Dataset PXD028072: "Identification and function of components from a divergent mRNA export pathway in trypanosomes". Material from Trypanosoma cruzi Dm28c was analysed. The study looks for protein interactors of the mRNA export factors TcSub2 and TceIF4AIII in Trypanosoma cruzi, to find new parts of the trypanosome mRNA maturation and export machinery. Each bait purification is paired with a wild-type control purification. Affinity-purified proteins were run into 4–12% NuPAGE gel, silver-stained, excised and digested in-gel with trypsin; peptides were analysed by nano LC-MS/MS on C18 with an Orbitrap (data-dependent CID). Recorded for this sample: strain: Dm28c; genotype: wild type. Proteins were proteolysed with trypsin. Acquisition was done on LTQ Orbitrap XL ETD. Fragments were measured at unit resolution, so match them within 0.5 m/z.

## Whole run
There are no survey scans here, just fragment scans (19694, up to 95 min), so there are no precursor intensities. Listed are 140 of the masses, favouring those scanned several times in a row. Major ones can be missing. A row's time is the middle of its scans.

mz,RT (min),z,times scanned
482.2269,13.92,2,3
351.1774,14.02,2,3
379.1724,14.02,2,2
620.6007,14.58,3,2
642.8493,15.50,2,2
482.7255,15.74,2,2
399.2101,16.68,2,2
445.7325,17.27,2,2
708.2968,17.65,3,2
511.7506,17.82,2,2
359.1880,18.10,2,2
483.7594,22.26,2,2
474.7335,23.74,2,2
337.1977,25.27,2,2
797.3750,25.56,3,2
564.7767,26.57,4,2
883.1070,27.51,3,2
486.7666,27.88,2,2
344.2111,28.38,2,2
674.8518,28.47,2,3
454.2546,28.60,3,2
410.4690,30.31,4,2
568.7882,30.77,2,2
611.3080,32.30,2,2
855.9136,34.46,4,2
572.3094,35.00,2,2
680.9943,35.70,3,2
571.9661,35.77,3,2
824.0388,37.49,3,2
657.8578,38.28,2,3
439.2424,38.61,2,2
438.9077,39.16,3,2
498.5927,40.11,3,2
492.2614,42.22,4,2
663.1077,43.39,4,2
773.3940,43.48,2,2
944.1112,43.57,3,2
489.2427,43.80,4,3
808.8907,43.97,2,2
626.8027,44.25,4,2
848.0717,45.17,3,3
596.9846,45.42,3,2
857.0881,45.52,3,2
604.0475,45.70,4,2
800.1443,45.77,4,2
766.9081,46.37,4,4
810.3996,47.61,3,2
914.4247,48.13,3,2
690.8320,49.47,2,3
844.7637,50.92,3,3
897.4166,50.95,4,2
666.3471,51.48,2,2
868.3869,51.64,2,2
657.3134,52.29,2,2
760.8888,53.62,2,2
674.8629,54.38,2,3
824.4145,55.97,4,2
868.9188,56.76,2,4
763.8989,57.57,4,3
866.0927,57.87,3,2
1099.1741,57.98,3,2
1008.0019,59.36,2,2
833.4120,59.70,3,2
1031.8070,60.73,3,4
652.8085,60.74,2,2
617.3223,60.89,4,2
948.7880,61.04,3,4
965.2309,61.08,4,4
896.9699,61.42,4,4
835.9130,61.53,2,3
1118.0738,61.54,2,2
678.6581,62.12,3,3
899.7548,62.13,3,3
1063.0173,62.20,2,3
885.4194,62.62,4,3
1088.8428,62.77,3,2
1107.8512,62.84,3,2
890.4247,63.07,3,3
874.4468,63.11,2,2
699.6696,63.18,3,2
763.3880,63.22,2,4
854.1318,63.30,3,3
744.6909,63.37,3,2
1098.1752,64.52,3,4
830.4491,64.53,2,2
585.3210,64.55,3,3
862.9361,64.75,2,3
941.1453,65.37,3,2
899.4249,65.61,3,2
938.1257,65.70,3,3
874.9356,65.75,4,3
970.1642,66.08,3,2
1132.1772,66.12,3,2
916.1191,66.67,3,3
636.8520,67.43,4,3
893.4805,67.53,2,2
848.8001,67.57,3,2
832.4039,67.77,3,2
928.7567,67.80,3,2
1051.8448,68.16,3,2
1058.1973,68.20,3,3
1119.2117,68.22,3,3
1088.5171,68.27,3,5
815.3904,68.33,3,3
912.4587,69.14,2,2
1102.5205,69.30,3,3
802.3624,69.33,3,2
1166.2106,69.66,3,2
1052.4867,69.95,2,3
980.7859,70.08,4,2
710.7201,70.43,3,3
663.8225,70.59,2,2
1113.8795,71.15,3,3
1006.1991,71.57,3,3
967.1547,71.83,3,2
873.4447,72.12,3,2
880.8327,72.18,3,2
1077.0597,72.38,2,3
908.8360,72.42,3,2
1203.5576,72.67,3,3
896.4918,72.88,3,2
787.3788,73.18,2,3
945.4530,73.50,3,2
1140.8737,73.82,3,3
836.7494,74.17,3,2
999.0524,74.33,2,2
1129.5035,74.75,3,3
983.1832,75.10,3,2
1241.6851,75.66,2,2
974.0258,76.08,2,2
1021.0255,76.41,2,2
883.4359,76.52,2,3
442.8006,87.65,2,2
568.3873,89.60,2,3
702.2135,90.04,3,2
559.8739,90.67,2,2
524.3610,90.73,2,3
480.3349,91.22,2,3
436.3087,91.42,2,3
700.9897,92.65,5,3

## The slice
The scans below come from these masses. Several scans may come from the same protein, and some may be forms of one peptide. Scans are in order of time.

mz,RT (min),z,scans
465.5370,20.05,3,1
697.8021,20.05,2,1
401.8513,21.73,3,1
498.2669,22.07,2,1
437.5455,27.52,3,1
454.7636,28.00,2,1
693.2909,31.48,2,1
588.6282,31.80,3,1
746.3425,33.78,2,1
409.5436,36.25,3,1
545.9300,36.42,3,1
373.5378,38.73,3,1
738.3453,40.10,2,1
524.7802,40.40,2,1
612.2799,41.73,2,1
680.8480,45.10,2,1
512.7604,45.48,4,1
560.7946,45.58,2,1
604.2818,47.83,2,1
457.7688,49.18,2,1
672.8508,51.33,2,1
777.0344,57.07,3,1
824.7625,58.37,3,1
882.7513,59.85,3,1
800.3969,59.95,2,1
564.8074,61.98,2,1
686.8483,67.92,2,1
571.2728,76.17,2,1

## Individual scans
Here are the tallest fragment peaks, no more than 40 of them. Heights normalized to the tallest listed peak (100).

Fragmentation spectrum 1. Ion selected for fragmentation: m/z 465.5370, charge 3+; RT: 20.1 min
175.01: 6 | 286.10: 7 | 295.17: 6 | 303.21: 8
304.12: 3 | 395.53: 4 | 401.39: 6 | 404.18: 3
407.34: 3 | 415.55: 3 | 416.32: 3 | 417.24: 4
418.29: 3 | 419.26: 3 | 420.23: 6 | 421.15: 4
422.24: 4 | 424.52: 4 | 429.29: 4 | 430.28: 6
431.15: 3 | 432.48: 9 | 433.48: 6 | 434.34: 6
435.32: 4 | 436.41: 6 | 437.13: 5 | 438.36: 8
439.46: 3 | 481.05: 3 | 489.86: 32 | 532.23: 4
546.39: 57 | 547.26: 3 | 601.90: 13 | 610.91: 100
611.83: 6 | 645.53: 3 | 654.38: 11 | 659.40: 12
Candidate: SSEINC(cam)DGNDKR
Chance of being right: 0.99
Runners-up: -
From: Putative amastin (C4B63_42g60, A0A2V2V815)
What each peak is:
y_2	303.21
b_4	417.24
b_8++ or y_7++	432.48
y_8++	489.86
y_4	532.23
y_9++	546.39
b_11-H2O++ or y_10-H2O++	601.90
y_10++ or b_11++	610.91
y_11++	654.38

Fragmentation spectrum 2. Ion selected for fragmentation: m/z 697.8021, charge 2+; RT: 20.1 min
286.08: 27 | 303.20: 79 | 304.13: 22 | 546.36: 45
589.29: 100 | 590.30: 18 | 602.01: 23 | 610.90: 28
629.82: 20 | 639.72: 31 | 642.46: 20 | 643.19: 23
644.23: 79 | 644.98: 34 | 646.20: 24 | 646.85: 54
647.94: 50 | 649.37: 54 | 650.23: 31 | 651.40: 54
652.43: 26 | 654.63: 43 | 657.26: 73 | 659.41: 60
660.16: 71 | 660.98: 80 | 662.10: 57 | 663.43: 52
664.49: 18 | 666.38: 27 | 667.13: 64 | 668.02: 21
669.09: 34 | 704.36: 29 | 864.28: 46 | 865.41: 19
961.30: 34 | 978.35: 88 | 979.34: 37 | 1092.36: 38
Candidate: SSEINC(cam)DGNDKR
Chance of being right: 0.99
Runners-up: -
From: Putative amastin (C4B63_42g60, A0A2V2V815)
What each peak is:
b_3-H2O	286.08
y_2	303.20
b_3	304.13
y_9++	546.36
y_5	589.29
y_5 isotope	590.30
y_10++ or b_11++	610.90
y_6	704.36
y_7	864.28
y_7 isotope	865.41
y_8	978.35
y_8 isotope	979.34
b_10	1092.36

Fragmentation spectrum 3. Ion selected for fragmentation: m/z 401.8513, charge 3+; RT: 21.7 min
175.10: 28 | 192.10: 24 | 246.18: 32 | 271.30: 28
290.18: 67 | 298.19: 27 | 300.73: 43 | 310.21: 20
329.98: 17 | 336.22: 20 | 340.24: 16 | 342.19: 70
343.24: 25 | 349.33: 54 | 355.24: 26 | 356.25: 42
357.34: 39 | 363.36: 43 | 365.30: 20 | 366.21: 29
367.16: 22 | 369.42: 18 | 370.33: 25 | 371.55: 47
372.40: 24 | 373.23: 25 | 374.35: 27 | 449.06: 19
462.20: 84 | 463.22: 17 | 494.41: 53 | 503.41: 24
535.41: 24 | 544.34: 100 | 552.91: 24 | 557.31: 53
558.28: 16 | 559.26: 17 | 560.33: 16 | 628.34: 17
Candidate: VVHEYNGDDR
Chance of being right: 0.99
Runners-up: -
From: Cytochrome c oxidase subunit IV (TCDM_05015, V5BF65)
What each peak is:
y_1	175.10
y_2	290.18
b_3	336.22
y_6++	370.33
b_6++	371.55
y_4	462.20
y_4 isotope	463.22
y_8++	503.41
y_9++	552.91
b_5	628.34

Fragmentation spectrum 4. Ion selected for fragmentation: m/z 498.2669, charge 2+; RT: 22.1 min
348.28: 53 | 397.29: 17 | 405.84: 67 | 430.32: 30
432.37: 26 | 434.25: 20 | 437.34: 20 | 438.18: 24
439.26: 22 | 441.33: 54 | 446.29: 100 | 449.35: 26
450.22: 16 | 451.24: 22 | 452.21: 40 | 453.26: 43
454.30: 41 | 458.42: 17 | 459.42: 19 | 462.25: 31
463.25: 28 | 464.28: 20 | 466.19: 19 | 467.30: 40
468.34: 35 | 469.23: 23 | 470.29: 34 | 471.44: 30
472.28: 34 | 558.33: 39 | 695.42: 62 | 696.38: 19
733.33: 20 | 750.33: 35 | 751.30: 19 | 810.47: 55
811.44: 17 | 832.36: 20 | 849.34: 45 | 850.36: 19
Candidate: NADHQALVK
Chance of being right: 0.99
Runners-up: -
From: Cytochrome c oxidase subunit IV (TCDM_05015, V5BF65)
What each peak is:
y_6++	348.28
y_7++	405.84
y_4	430.32
b_4	438.18
y_8++	441.33
y_5	558.33
y_6	695.42
y_6 isotope	696.38
b_7-NH3	733.33
b_7	750.33
b_7 isotope	751.30
y_7	810.47
y_7 isotope	811.44
b_8-NH3	832.36
b_8	849.34
b_8 isotope	850.36

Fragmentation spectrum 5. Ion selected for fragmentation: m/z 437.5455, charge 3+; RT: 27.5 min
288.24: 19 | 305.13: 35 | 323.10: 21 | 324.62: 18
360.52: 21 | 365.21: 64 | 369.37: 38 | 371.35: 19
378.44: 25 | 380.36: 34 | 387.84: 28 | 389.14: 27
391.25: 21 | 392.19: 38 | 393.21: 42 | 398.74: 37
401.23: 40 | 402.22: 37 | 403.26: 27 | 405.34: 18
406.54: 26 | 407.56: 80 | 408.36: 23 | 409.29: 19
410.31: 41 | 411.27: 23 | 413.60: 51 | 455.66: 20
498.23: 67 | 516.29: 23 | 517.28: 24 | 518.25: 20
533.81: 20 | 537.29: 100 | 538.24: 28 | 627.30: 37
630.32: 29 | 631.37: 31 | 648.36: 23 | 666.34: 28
Candidate: ERTEEETAFAK
Chance of being right: 0.90
Runners-up: -
From: Cytochrome c oxidase subunit IV (TCDM_05015, V5BF65)
What each peak is:
b_5++	323.10
y_3	365.21
b_6++	387.84
b_4	516.29
y_5	537.29
y_5 isotope	538.24
y_6	666.34

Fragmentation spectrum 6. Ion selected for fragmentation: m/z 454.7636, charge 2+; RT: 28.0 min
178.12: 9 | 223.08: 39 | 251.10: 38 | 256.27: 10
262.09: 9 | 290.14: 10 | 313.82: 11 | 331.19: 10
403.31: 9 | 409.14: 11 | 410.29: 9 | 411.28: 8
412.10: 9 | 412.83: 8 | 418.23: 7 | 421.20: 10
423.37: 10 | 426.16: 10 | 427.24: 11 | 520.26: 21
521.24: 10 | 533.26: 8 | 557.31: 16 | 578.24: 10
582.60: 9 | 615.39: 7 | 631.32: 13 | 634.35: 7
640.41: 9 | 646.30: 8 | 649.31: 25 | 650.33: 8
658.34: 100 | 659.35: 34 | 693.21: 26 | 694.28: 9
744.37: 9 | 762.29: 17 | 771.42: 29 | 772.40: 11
Candidate: HITPEAIK
Chance of being right: 0.99
Runners-up: -
From: Cytochrome c oxidase subunit IV (TCDM_05015, V5BF65)
What each peak is:
a_2	223.08
b_2	251.10
y_3	331.19
a_4	421.20
y_5	557.31
b_5	578.24
b_6-H2O	631.32
b_6	649.31
b_6 isotope	650.33
y_6	658.34
y_6 isotope	659.35
b_7-H2O	744.37
b_7	762.29
y_7	771.42
y_7 isotope	772.40

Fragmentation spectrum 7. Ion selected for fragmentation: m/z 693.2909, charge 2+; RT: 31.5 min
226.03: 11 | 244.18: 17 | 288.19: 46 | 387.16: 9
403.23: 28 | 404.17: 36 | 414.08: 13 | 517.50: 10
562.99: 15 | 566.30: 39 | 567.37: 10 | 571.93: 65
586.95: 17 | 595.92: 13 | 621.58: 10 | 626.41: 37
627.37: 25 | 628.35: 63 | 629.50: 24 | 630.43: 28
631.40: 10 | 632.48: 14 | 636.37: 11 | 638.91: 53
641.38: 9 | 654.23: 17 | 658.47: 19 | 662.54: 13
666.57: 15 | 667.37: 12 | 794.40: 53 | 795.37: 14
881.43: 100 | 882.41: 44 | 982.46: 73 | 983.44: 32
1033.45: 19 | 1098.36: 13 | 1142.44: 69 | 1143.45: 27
Candidate: NEC(cam)TSNNYDLR
Chance of being right: 0.99
Runners-up: -
From: Putative amastin (C4B63_42g60, A0A2V2V815)
What each peak is:
b_2-H2O	226.03
b_2	244.18
y_2	288.19
b_3-NH3	387.16
y_3	403.23
b_3	404.17
y_9-H2O++	562.99
y_4	566.30
y_4 isotope	567.37
y_9++	571.93
y_10++	636.37
y_6	794.40
y_6 isotope	795.37
y_7	881.43
y_7 isotope	882.41
y_8	982.46
b_9	1098.36
y_9	1142.44
y_9 isotope	1143.45

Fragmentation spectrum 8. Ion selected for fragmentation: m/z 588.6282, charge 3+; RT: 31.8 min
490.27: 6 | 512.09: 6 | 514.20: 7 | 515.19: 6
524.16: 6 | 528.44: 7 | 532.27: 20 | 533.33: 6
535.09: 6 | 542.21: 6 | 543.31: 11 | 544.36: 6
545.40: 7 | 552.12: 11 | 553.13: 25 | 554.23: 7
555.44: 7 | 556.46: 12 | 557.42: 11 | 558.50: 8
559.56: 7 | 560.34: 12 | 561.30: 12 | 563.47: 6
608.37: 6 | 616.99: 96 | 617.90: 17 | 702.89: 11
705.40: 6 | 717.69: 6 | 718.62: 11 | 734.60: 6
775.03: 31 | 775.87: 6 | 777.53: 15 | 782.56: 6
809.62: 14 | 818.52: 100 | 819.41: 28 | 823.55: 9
Candidate: KSNSDERLENTMIAR
Chance of being right: 0.99
Runners-up: -
From: Cytochrome c oxidase subunit IV (TCDM_05015, V5BF65)
What each peak is:
y_4	490.27
b_5-H2O	514.20
b_5	532.27
b_5 isotope	533.33
y_10++	616.99
y_6	705.40
y_13++	775.03
y_14++	818.52

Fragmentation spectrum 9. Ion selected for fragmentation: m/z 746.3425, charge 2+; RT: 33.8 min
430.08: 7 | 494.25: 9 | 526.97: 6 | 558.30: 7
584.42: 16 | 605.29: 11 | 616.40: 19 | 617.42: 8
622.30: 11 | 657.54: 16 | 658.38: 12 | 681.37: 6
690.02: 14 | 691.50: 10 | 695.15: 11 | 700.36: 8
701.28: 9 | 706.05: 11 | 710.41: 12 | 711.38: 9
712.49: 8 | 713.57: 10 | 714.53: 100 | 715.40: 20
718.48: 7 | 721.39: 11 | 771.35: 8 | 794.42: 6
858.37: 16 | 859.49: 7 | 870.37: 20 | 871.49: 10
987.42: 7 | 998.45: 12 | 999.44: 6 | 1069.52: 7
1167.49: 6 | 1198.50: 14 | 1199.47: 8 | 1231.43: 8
Candidate: IFDEEHVQAEM(ox)K
Chance of being right: 0.99
Runners-up: -
From: Cytochrome c oxidase subunit IV (TCDM_05015, V5BF65)
What each peak is:
y_4	494.25
y_5-NH3	605.29
y_10++ or b_5-H2O	616.40
y_5	622.30
y_11++	690.02
y_6	721.39
b_6	771.35
y_7	858.37
y_7 isotope	859.49
b_7	870.37
b_7 isotope	871.49
y_8	987.42
b_8	998.45
b_8 isotope	999.44
b_9	1069.52
b_10	1198.50
b_10 isotope	1199.47
y_10	1231.43

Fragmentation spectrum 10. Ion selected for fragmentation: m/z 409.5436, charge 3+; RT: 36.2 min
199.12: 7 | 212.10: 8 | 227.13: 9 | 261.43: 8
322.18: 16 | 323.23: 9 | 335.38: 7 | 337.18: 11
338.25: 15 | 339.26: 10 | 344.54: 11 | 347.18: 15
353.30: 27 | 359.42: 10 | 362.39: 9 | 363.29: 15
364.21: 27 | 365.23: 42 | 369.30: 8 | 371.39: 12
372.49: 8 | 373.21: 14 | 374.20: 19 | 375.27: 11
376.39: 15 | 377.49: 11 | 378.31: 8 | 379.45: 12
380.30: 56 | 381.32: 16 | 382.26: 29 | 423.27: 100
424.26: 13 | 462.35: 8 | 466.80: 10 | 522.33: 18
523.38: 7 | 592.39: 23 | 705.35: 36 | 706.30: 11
Candidate: KEFGNEVTFR
Chance of being right: 0.90
Runners-up: -
From: Cytochrome c oxidase subunit IV (TCDM_05015, V5BF65)
What each peak is:
y_3++	212.10
y_2	322.18
b_6++	353.30
y_3	423.27
y_3 isotope	424.26
b_4	462.35
y_4	522.33
y_4 isotope	523.38
b_6	705.35
b_6 isotope	706.30

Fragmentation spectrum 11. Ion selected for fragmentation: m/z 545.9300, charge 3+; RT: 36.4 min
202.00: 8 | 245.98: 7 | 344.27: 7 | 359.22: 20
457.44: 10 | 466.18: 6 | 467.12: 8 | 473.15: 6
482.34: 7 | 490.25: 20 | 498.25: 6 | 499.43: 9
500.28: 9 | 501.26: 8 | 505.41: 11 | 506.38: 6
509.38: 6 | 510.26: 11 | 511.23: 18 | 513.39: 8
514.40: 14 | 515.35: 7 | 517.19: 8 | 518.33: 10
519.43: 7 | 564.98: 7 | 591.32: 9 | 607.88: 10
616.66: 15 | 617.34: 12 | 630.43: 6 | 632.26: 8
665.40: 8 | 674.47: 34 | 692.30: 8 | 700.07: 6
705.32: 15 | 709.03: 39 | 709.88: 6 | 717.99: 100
Compared with scan 8, this peptide measures about 128.09 Da lighter. Recurring here: that scan's y_4, y_6 and y_10++.
Candidate: SNSDERLENTMIAR
Chance of being right: 0.99
Runners-up: -
From: Cytochrome c oxidase subunit IV (TCDM_05015, V5BF65)
What each peak is:
b_2	202.00
y_3	359.22
b_8++	466.18
y_4	490.25
b_9-H2O++	514.40
y_13+++	517.19
y_5	591.32
y_10-H2O++	607.88
y_10++	616.66
y_11-H2O++	665.40
y_11++	674.47
y_6	705.32
y_12-H2O++	709.03
y_12++	717.99

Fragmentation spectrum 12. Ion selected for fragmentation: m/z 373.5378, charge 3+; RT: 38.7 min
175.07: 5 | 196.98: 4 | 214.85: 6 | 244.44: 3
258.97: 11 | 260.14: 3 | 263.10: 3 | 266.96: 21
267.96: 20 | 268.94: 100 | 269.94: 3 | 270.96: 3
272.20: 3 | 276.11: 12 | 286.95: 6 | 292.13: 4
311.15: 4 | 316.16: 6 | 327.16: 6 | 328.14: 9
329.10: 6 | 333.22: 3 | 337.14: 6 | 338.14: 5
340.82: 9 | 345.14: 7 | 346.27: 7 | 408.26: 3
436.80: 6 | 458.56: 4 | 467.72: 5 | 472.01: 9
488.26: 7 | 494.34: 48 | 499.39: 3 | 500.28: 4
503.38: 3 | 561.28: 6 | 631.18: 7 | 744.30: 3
Candidate: MDRLDIVTR
Chance of being right: 0.99
Runners-up: -
From: Mannosyltransferase (TCDM_01114, V5DRF7)
What each peak is:
y_1	175.07
b_4++ or y_2-NH3	258.97
y_2	276.11
b_5++	316.16
y_7++	436.80
y_4	488.26
y_8++	494.34
b_5	631.18
b_6	744.30

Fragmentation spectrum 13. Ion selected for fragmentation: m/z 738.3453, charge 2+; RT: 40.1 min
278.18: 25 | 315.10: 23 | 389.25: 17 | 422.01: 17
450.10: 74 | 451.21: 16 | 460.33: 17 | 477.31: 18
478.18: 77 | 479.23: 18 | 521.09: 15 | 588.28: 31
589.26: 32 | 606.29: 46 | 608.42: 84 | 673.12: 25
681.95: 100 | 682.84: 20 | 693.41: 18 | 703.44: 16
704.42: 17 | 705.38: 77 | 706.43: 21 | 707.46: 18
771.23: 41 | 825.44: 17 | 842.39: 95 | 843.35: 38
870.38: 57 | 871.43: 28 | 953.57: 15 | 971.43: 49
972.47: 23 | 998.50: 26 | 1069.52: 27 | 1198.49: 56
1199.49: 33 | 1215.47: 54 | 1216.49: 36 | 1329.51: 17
Relative to scan 9, this peptide measures about 15.99 Da lighter. Recurring here: that scan's b_6, b_7, b_8, b_9 and b_10. Shifted by that mass: that scan's y_4 to 478.18, y_5 to 606.29, y_6 to 705.38, y_7 to 842.39, y_8 to 971.43.
Candidate: IFDEEHVQAEMK
Chance of being right: 0.99
Runners-up: -
From: Cytochrome c oxidase subunit IV (TCDM_05015, V5BF65)
What each peak is:
y_2	278.18
y_3-H2O	389.25
y_7++	422.01
y_8-H2O++ or a_4	477.31
y_4	478.18
y_4 isotope	479.23
y_5-H2O	588.28
y_5-NH3	589.26
y_5	606.29
y_10++	608.42
y_11++	681.95
y_6	705.38
y_6 isotope	706.43
b_6	771.23
y_7-NH3	825.44
y_7	842.39
y_7 isotope	843.35
b_7	870.38
b_7 isotope	871.43
y_8	971.43
y_8 isotope	972.47
b_8	998.50
b_9	1069.52
b_10	1198.49
b_10 isotope	1199.49
y_10	1215.47
y_10 isotope	1216.49
b_11	1329.51

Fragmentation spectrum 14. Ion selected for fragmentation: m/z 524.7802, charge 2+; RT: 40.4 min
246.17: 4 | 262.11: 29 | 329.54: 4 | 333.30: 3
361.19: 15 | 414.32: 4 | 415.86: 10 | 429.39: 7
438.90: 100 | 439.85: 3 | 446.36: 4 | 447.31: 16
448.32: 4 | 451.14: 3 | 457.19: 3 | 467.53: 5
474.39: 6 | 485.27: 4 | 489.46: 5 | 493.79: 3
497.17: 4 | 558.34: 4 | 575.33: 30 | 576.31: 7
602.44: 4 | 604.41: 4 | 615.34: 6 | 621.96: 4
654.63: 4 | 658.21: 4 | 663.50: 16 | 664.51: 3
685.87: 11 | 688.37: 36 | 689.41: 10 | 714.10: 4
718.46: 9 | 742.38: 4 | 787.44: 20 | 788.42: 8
Candidate: FNVLQNASR
Chance of being right: 0.99
Runners-up: -
From: Mannosyltransferase (TCDM_01114, V5DRF7)
What each peak is:
b_2 or y_2	262.11
b_3	361.19
y_4	447.31
y_4 isotope	448.32
b_4-NH3	457.19
b_4	474.39
y_5-NH3	558.34
y_5	575.33
y_5 isotope	576.31
b_5	602.44
y_6	688.37
y_6 isotope	689.41
y_7 or b_7	787.44

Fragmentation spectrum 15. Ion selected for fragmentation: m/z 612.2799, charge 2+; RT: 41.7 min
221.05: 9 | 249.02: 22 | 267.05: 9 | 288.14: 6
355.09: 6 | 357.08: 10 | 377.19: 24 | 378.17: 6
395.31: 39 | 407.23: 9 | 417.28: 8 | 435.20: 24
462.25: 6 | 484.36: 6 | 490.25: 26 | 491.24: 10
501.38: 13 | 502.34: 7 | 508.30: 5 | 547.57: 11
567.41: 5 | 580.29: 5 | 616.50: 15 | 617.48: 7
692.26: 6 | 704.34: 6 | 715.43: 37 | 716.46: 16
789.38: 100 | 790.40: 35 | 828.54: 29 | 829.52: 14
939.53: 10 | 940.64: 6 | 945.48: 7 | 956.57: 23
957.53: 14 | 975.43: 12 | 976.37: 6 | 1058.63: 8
Candidate: FTGEPPSWM(ox)R
Chance of being right: 0.90
Runners-up: -
From: Cytochrome c oxidase subunit IV (TCDM_05015, V5BF65)
What each peak is:
a_2	221.05
b_2	249.02
b_3-H2O	288.14
y_6++	395.31
a_4	407.23
b_4-H2O	417.28
b_4	435.20
y_3-H2O	490.25
y_3	508.30
y_5	692.26
y_6	789.38
y_6 isotope	790.40
y_8	975.43
y_8 isotope	976.37

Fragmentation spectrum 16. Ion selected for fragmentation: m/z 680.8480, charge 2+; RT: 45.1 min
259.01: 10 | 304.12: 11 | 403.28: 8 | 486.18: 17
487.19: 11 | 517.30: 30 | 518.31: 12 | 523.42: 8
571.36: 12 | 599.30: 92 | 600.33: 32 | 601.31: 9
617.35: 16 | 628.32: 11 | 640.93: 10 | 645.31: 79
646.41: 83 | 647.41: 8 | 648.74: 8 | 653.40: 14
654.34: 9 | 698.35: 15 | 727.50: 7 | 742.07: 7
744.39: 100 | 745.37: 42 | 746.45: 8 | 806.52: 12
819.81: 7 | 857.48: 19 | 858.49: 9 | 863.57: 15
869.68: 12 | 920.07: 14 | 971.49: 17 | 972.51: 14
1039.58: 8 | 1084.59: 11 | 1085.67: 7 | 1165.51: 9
Candidate: EM(ox)LNIVQNVER
Chance of being right: 0.99
Runners-up: -
From: Cytochrome c oxidase subunit IV (TCDM_05015, V5BF65)
What each peak is:
b_2-H2O	259.01
y_2	304.12
y_3	403.28
b_4-H2O	486.18
y_4	517.30
y_4 isotope	518.31
b_5-H2O	599.30
b_5-H2O isotope	600.33
b_5	617.35
y_5-NH3	628.32
y_5	645.31
b_6-H2O	698.35
y_6-NH3	727.50
y_6	744.39
y_6 isotope	745.37
y_7	857.48
y_7 isotope	858.49
y_8	971.49
b_9-H2O	1039.58
y_9	1084.59
y_9 isotope	1085.67

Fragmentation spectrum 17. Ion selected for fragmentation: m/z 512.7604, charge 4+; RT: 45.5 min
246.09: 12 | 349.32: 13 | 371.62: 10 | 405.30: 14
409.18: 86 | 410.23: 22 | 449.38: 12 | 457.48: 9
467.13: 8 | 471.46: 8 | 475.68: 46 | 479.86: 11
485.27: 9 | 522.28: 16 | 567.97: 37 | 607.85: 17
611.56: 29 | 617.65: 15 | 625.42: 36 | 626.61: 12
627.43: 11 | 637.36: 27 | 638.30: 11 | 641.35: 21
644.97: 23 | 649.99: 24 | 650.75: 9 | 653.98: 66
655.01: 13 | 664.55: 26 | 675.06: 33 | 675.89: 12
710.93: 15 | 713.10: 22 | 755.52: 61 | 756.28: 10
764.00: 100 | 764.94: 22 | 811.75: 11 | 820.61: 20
Candidate: VVHEYNGDDRILDIYAR
Chance of being right: 0.99
Runners-up: -
From: Cytochrome c oxidase subunit IV (TCDM_05015, V5BF65)
What each peak is:
y_2	246.09
b_6++	371.62
y_3	409.18
y_3 isotope	410.23
b_12+++	471.46
y_4	522.28
y_9++	567.97
y_10++	625.42
y_5	637.36
y_5 isotope	638.30
b_11++	649.99
y_11++	653.98
y_12++	710.93
b_13++	764.00
b_14++	820.61

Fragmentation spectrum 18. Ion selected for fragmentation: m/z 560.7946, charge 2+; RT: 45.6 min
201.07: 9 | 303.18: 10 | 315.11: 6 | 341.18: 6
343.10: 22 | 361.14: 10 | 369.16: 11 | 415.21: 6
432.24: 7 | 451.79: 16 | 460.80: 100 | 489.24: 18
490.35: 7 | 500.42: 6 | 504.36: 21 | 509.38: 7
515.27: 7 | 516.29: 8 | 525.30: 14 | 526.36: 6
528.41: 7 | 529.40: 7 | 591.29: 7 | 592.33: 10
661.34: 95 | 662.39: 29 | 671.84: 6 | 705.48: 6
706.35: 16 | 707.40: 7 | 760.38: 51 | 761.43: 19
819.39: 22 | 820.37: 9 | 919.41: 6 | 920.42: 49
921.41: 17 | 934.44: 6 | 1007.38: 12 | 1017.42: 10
Candidate: LSC(cam)VTAWGVK
Chance of being right: 0.99
Runners-up: -
From: Putative amastin (C4B63_42g60, A0A2V2V815)
What each peak is:
b_2	201.07
y_3	303.18
b_3-H2O	343.10
b_3	361.14
a_4	432.24
y_8-H2O++	451.79
y_8++	460.80
y_4	489.24
y_4 isotope	490.35
y_9++	504.36
y_6	661.34
y_6 isotope	662.39
y_7	760.38
y_7 isotope	761.43
y_8	920.42
y_8 isotope	921.41
y_9	1007.38

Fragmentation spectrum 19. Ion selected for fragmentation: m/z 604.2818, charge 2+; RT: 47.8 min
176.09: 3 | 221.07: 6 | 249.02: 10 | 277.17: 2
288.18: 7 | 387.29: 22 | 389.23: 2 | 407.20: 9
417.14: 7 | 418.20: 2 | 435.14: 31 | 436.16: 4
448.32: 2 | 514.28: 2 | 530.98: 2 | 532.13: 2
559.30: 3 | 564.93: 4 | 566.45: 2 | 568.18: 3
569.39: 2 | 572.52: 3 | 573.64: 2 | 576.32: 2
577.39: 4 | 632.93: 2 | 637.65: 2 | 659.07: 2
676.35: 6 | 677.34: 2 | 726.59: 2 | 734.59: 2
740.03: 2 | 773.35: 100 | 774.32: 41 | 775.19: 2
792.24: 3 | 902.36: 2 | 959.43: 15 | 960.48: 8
Against scan 15, this peptide measures about 16.00 Da lighter. Recurring here: that scan's b_2 and b_4. Shifted by that mass, divided by the ion's charge: that scan's y_5 to 676.35, y_6 to 773.35, y_6++ to 387.29, y_8 to 959.43.
Candidate: FTGEPPSWMR
Chance of being right: 0.99
Runners-up: -
From: Cytochrome c oxidase subunit IV (TCDM_05015, V5BF65)
What each peak is:
a_2	221.07
b_2	249.02
y_6++	387.29
a_4	407.20
b_4-H2O	417.14
b_4-H2O isotope	418.20
b_4	435.14
b_4 isotope	436.16
b_5-H2O	514.28
y_9++	530.98
y_5	676.35
y_5 isotope	677.34
y_6	773.35
y_6 isotope	774.32
y_8	959.43
y_8 isotope	960.48

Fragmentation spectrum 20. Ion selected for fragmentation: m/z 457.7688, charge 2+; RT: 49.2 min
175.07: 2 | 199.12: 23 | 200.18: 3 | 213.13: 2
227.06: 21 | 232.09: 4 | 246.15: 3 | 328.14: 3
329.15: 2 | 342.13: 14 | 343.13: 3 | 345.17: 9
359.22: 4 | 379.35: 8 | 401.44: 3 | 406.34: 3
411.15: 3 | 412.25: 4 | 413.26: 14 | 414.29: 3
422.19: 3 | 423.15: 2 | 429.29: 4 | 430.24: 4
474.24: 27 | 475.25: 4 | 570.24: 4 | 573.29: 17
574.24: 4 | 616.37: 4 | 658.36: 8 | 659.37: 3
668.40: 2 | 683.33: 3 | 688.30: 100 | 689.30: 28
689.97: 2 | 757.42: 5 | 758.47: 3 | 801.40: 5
Candidate: LLDVELGR
Chance of being right: 0.99
Runners-up: -
From: Mannosyltransferase (TCDM_01114, V5DRF7)
What each peak is:
y_1	175.07
a_2	199.12
b_2	227.06
y_2	232.09
y_3-NH3	328.14
b_3	342.13
y_3	345.17
a_4	413.26
y_4	474.24
y_4 isotope	475.25
b_5	570.24
y_5	573.29
y_5 isotope	574.24
b_6	683.33
y_6	688.30
y_6 isotope	689.30
y_7	801.40

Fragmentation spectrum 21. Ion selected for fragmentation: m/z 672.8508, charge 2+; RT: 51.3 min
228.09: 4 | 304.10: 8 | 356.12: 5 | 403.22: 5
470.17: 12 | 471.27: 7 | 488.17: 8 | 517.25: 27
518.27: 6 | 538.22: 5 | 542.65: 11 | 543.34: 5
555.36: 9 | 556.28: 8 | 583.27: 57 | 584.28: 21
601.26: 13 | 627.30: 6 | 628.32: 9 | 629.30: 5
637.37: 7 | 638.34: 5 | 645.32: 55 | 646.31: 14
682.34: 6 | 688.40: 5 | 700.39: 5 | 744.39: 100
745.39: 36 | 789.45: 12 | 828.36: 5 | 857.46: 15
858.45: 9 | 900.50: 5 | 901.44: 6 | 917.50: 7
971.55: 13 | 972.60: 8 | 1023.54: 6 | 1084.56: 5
Against scan 16, the neutral mass is about 15.99 Da lighter. Shared peaks include scan 16's y_2, y_3, y_4, y_5, y_6, y_7, y_8 and y_9. Moved by the same mass: that scan's b_5 to 601.26.
Candidate: EMLNIVQNVER
Chance of being right: 0.99
Runners-up: -
From: Cytochrome c oxidase subunit IV (TCDM_05015, V5BF65)
What each peak is:
y_2	304.10
b_3-H2O	356.12
y_3	403.22
b_4-H2O	470.17
b_4	488.17
y_4	517.25
y_4 isotope	518.27
y_9++	542.65
b_5-H2O	583.27
b_5	601.26
y_5-H2O	627.30
y_5-NH3	628.32
y_5	645.32
y_5 isotope	646.31
b_6-H2O	682.34
b_6	700.39
y_6	744.39
y_6 isotope	745.39
b_7	828.36
y_7	857.46
y_7 isotope	858.45
y_8	971.55
y_8 isotope	972.60
b_9-H2O	1023.54
y_9	1084.56

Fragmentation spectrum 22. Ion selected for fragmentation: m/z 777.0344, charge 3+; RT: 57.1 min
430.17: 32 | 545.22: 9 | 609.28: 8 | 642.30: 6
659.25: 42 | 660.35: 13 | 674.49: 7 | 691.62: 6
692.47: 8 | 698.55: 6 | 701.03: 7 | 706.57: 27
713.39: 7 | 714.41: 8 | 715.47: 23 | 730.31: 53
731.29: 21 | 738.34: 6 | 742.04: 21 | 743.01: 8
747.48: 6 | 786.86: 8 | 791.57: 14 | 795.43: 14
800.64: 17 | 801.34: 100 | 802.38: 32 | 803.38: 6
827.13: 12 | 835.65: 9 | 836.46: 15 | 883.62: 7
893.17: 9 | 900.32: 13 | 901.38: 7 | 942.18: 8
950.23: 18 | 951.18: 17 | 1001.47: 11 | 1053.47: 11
Candidate: YHIVYFDDFQTVAANDPSAR
Chance of being right: 0.90
Runners-up: -
From: Cytochrome c oxidase subunit IV (TCDM_05015, V5BF65)
What each peak is:
y_4	430.17
y_5	545.22
y_6-NH3	642.30
y_6	659.25
y_6 isotope	660.35
b_11++	715.47
y_7	730.31
y_7 isotope	731.29
b_13-H2O++	791.57
b_13++	800.64
y_8	801.34
y_8 isotope	802.38
b_15++	893.17
y_9	900.32
y_9 isotope	901.38
y_10	1001.47
b_8	1053.47

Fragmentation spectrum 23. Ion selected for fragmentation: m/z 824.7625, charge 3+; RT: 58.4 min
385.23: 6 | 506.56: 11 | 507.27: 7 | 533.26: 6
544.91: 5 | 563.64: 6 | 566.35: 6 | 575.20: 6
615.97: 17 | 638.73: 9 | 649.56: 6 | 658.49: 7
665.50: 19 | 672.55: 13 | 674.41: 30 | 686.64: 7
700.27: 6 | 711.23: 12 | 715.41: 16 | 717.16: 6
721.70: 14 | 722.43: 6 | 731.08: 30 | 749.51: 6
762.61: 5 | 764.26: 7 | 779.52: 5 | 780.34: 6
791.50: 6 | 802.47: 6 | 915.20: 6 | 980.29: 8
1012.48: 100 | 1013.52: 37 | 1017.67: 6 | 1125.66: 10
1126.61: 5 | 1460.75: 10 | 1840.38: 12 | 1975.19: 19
Candidate: GLREDEGYAASVVLPISPVDTQR
Chance of being right: 0.90
Runners-up: -
From: Transmembrane protein (TCDM_07586, V5BIN2)
What each peak is:
y_9++	506.56
y_10++	563.64
b_11-H2O++	566.35
b_11++	575.20
b_12-H2O++	615.97
b_13-H2O++	665.50
a_6	672.55
b_13++	674.41
b_6	700.27
y_6	715.41
b_14-H2O++	721.70
b_14++	731.08
b_15++	779.52
y_7	802.47
y_9	1012.48
y_9 isotope	1013.52
y_10	1125.66
y_10 isotope	1126.61
b_14	1460.75

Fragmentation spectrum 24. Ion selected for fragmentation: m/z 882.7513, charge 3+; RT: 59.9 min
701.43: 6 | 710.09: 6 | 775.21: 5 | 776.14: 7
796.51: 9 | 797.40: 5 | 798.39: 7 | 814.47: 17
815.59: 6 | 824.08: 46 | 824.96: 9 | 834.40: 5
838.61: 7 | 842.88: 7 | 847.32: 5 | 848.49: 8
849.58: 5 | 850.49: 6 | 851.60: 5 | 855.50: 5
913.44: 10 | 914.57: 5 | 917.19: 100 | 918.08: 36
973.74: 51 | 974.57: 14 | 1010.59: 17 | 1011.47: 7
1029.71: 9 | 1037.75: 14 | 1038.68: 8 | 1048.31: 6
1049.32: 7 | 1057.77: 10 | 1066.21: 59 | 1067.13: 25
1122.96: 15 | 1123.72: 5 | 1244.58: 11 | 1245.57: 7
Candidate: SADELGQIVSPMSSPHPDVMVMYR
Chance of being right: 0.99
Runners-up: -
From: Mannosyltransferase (TCDM_01114, V5DRF7)
What each peak is:
y_6	798.39
b_8	814.47
b_8 isotope	815.59
y_14++	824.08
y_7 or b_9	913.44
y_16++	917.19
y_17++	973.74
y_8	1010.59
y_8 isotope	1011.47
y_18++	1037.75
y_19++	1066.21
y_20++	1122.96
y_10	1244.58
y_10 isotope	1245.57

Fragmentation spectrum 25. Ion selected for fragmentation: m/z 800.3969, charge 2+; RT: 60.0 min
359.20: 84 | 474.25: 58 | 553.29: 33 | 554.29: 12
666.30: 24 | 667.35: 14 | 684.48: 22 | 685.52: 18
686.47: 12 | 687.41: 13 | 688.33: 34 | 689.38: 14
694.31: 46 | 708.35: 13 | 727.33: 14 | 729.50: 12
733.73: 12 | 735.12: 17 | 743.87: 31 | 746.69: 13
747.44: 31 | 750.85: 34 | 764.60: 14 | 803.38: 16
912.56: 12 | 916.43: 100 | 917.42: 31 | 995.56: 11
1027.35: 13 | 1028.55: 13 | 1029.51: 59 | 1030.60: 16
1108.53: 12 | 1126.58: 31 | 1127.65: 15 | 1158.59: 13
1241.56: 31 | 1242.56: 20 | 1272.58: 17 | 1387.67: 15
Candidate: EVVNELLDDVDPSR
Chance of being right: 0.99
Runners-up: -
From: Cytochrome c oxidase subunit IV (TCDM_05015, V5BF65)
What each peak is:
y_3	359.20
y_4	474.25
b_5-H2O	553.29
b_6-H2O	666.30
b_6	684.48
y_6	688.33
y_6 isotope	689.38
y_7	803.38
b_8	912.56
y_8	916.43
y_8 isotope	917.42
b_9	1027.35
y_9	1029.51
y_9 isotope	1030.60
b_10-H2O	1108.53
b_10	1126.58
b_10 isotope	1127.65
y_10	1158.59
b_11	1241.56
b_11 isotope	1242.56
y_11	1272.58

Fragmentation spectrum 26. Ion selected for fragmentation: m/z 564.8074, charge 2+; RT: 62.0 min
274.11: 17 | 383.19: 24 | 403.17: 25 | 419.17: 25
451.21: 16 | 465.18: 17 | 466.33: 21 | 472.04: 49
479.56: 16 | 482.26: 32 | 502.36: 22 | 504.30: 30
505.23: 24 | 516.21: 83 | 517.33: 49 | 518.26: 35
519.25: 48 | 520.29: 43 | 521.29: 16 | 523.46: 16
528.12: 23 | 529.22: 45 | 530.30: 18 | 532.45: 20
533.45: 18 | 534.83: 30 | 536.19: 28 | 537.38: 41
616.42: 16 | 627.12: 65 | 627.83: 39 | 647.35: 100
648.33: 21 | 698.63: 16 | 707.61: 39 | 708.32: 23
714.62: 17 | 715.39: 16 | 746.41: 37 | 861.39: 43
Candidate: GPLDVMLEVR
Chance of being right: 0.99
Runners-up: -
From: Mannosyltransferase (TCDM_01114, V5DRF7)
What each peak is:
y_2	274.11
b_4	383.19
y_3	403.17
b_5	482.26
y_4	516.21
y_9++	536.19
y_5	647.35
y_5 isotope	648.33
b_7-H2O	708.32
y_6	746.41
y_7	861.39

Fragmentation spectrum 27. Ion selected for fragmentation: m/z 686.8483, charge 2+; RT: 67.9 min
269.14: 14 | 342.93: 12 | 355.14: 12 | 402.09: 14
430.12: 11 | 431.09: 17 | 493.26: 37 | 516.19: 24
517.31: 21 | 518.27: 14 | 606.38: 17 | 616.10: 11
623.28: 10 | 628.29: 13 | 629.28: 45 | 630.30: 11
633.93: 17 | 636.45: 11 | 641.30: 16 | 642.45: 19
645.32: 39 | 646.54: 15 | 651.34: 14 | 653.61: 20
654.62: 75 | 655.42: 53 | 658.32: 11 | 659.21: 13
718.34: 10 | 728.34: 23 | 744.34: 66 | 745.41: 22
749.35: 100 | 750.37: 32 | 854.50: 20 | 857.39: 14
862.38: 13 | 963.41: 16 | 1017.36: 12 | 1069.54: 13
Relative to scan 21, this peptide measures about 27.99 Da heavier. The peaks in common include that scan's y_5, y_6 and y_7. Moved by the same mass: scan 21's b_4 to 516.19, b_5 to 629.28, b_6 to 728.34.
Candidate: (fo)-EMLNIVQNVER
Chance of being right: 0.90
Runners-up: -
From: Cytochrome c oxidase subunit IV (TCDM_05015, V5BF65)
What each peak is:
b_3	402.09
b_4	516.19
y_5-NH3	628.29
b_5	629.28
b_5 isotope	630.30
y_5	645.32
b_6	728.34
y_6	744.34
y_6 isotope	745.41
y_7	857.39
b_9	1069.54

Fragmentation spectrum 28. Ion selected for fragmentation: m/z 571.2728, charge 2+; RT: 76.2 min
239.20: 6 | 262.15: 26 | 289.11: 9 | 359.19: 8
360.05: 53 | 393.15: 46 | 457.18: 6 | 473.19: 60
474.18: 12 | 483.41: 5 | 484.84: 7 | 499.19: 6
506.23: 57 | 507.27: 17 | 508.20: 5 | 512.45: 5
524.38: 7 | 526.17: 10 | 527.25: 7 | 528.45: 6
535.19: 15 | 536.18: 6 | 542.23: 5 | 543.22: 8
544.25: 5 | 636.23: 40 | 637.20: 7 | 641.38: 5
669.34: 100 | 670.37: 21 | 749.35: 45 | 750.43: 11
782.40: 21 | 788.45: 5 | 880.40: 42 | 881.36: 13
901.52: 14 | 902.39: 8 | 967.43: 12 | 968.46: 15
Candidate: (ac)-MDALYLMSR
Chance of being right: 0.99
Runners-up: -
From: Transmembrane protein (TCDM_07586, V5BIN2)
What each peak is:
y_2	262.15
b_2	289.11
b_3	360.05
y_3	393.15
b_4	473.19
b_4 isotope	474.18
y_8++	484.84
y_4	506.23
y_4 isotope	507.27
b_5	636.23
b_5 isotope	637.20
y_5	669.34
y_5 isotope	670.37
b_6	749.35
b_6 isotope	750.43
y_6	782.40
b_7	880.40
b_7 isotope	881.36
b_8	967.43
y_8	968.46

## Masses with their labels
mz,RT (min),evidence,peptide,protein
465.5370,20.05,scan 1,SSEINC(cam)DGNDKR,Putative amastin (A0A2V2V815)
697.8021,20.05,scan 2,SSEINC(cam)DGNDKR,Putative amastin (A0A2V2V815)
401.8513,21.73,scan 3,VVHEYNGDDR,Cytochrome c oxidase subunit IV (V5BF65)
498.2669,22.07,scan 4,NADHQALVK,Cytochrome c oxidase subunit IV (V5BF65)
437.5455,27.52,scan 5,ERTEEETAFAK,Cytochrome c oxidase subunit IV (V5BF65)
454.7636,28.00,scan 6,HITPEAIK,Cytochrome c oxidase subunit IV (V5BF65)
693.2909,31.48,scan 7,NEC(cam)TSNNYDLR,Putative amastin (A0A2V2V815)
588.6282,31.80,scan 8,KSNSDERLENTMIAR,Cytochrome c oxidase subunit IV (V5BF65)
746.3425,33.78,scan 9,IFDEEHVQAEM(ox)K,Cytochrome c oxidase subunit IV (V5BF65)
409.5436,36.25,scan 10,KEFGNEVTFR,Cytochrome c oxidase subunit IV (V5BF65)
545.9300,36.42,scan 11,SNSDERLENTMIAR,Cytochrome c oxidase subunit IV (V5BF65)
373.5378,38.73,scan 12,MDRLDIVTR,Mannosyltransferase (V5DRF7)
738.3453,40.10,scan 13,IFDEEHVQAEMK,Cytochrome c oxidase subunit IV (V5BF65)
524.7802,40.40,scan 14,FNVLQNASR,Mannosyltransferase (V5DRF7)
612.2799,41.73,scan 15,FTGEPPSWM(ox)R,Cytochrome c oxidase subunit IV (V5BF65)
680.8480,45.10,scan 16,EM(ox)LNIVQNVER,Cytochrome c oxidase subunit IV (V5BF65)
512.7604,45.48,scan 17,VVHEYNGDDRILDIYAR,Cytochrome c oxidase subunit IV (V5BF65)
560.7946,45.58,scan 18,LSC(cam)VTAWGVK,Putative amastin (A0A2V2V815)
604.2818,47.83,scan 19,FTGEPPSWMR,Cytochrome c oxidase subunit IV (V5BF65)
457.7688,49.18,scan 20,LLDVELGR,Mannosyltransferase (V5DRF7)
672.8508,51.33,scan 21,EMLNIVQNVER,Cytochrome c oxidase subunit IV (V5BF65)
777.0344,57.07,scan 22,YHIVYFDDFQTVAANDPSAR,Cytochrome c oxidase subunit IV (V5BF65)
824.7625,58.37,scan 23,GLREDEGYAASVVLPISPVDTQR,Transmembrane protein (V5BIN2)
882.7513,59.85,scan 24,SADELGQIVSPMSSPHPDVMVMYR,Mannosyltransferase (V5DRF7)
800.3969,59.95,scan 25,EVVNELLDDVDPSR,Cytochrome c oxidase subunit IV (V5BF65)
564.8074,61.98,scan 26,GPLDVMLEVR,Mannosyltransferase (V5DRF7)
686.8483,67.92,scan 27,(fo)-EMLNIVQNVER,Cytochrome c oxidase subunit IV (V5BF65)
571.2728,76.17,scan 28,(ac)-MDALYLMSR,Transmembrane protein (V5BIN2)

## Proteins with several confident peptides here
- Scans 1, 2, 7 and 18: 3 peptides of Putative amastin (C4B63_42g60, A0A2V2V815). These scans cover residues 49-81 of its 185 residues.
- Scans 3, 4, 5, 6, 8, 9, 10, 11, 13, 15, 16, 17, 19, 21, 22, 25 and 27: 13 peptides of Cytochrome c oxidase subunit IV (TCDM_05015, V5BF65). These scans cover residues 44-53, 56-66, 95-104, 123-149, 208-227, 229-239, 256-277, 291-307 and 314-322 of its 334 residues.
- Scans 12, 14, 20, 24 and 26: 5 peptides of Mannosyltransferase (TCDM_01114, V5DRF7). These scans cover residues 132-139, 293-301, 422-431, 436-444 and 513-536 of its 584 residues.
- Scans 23 and 28: 2 peptides of Transmembrane protein (TCDM_07586, V5BIN2). These scans cover residues 1-9 and 263-285 of its 300 residues.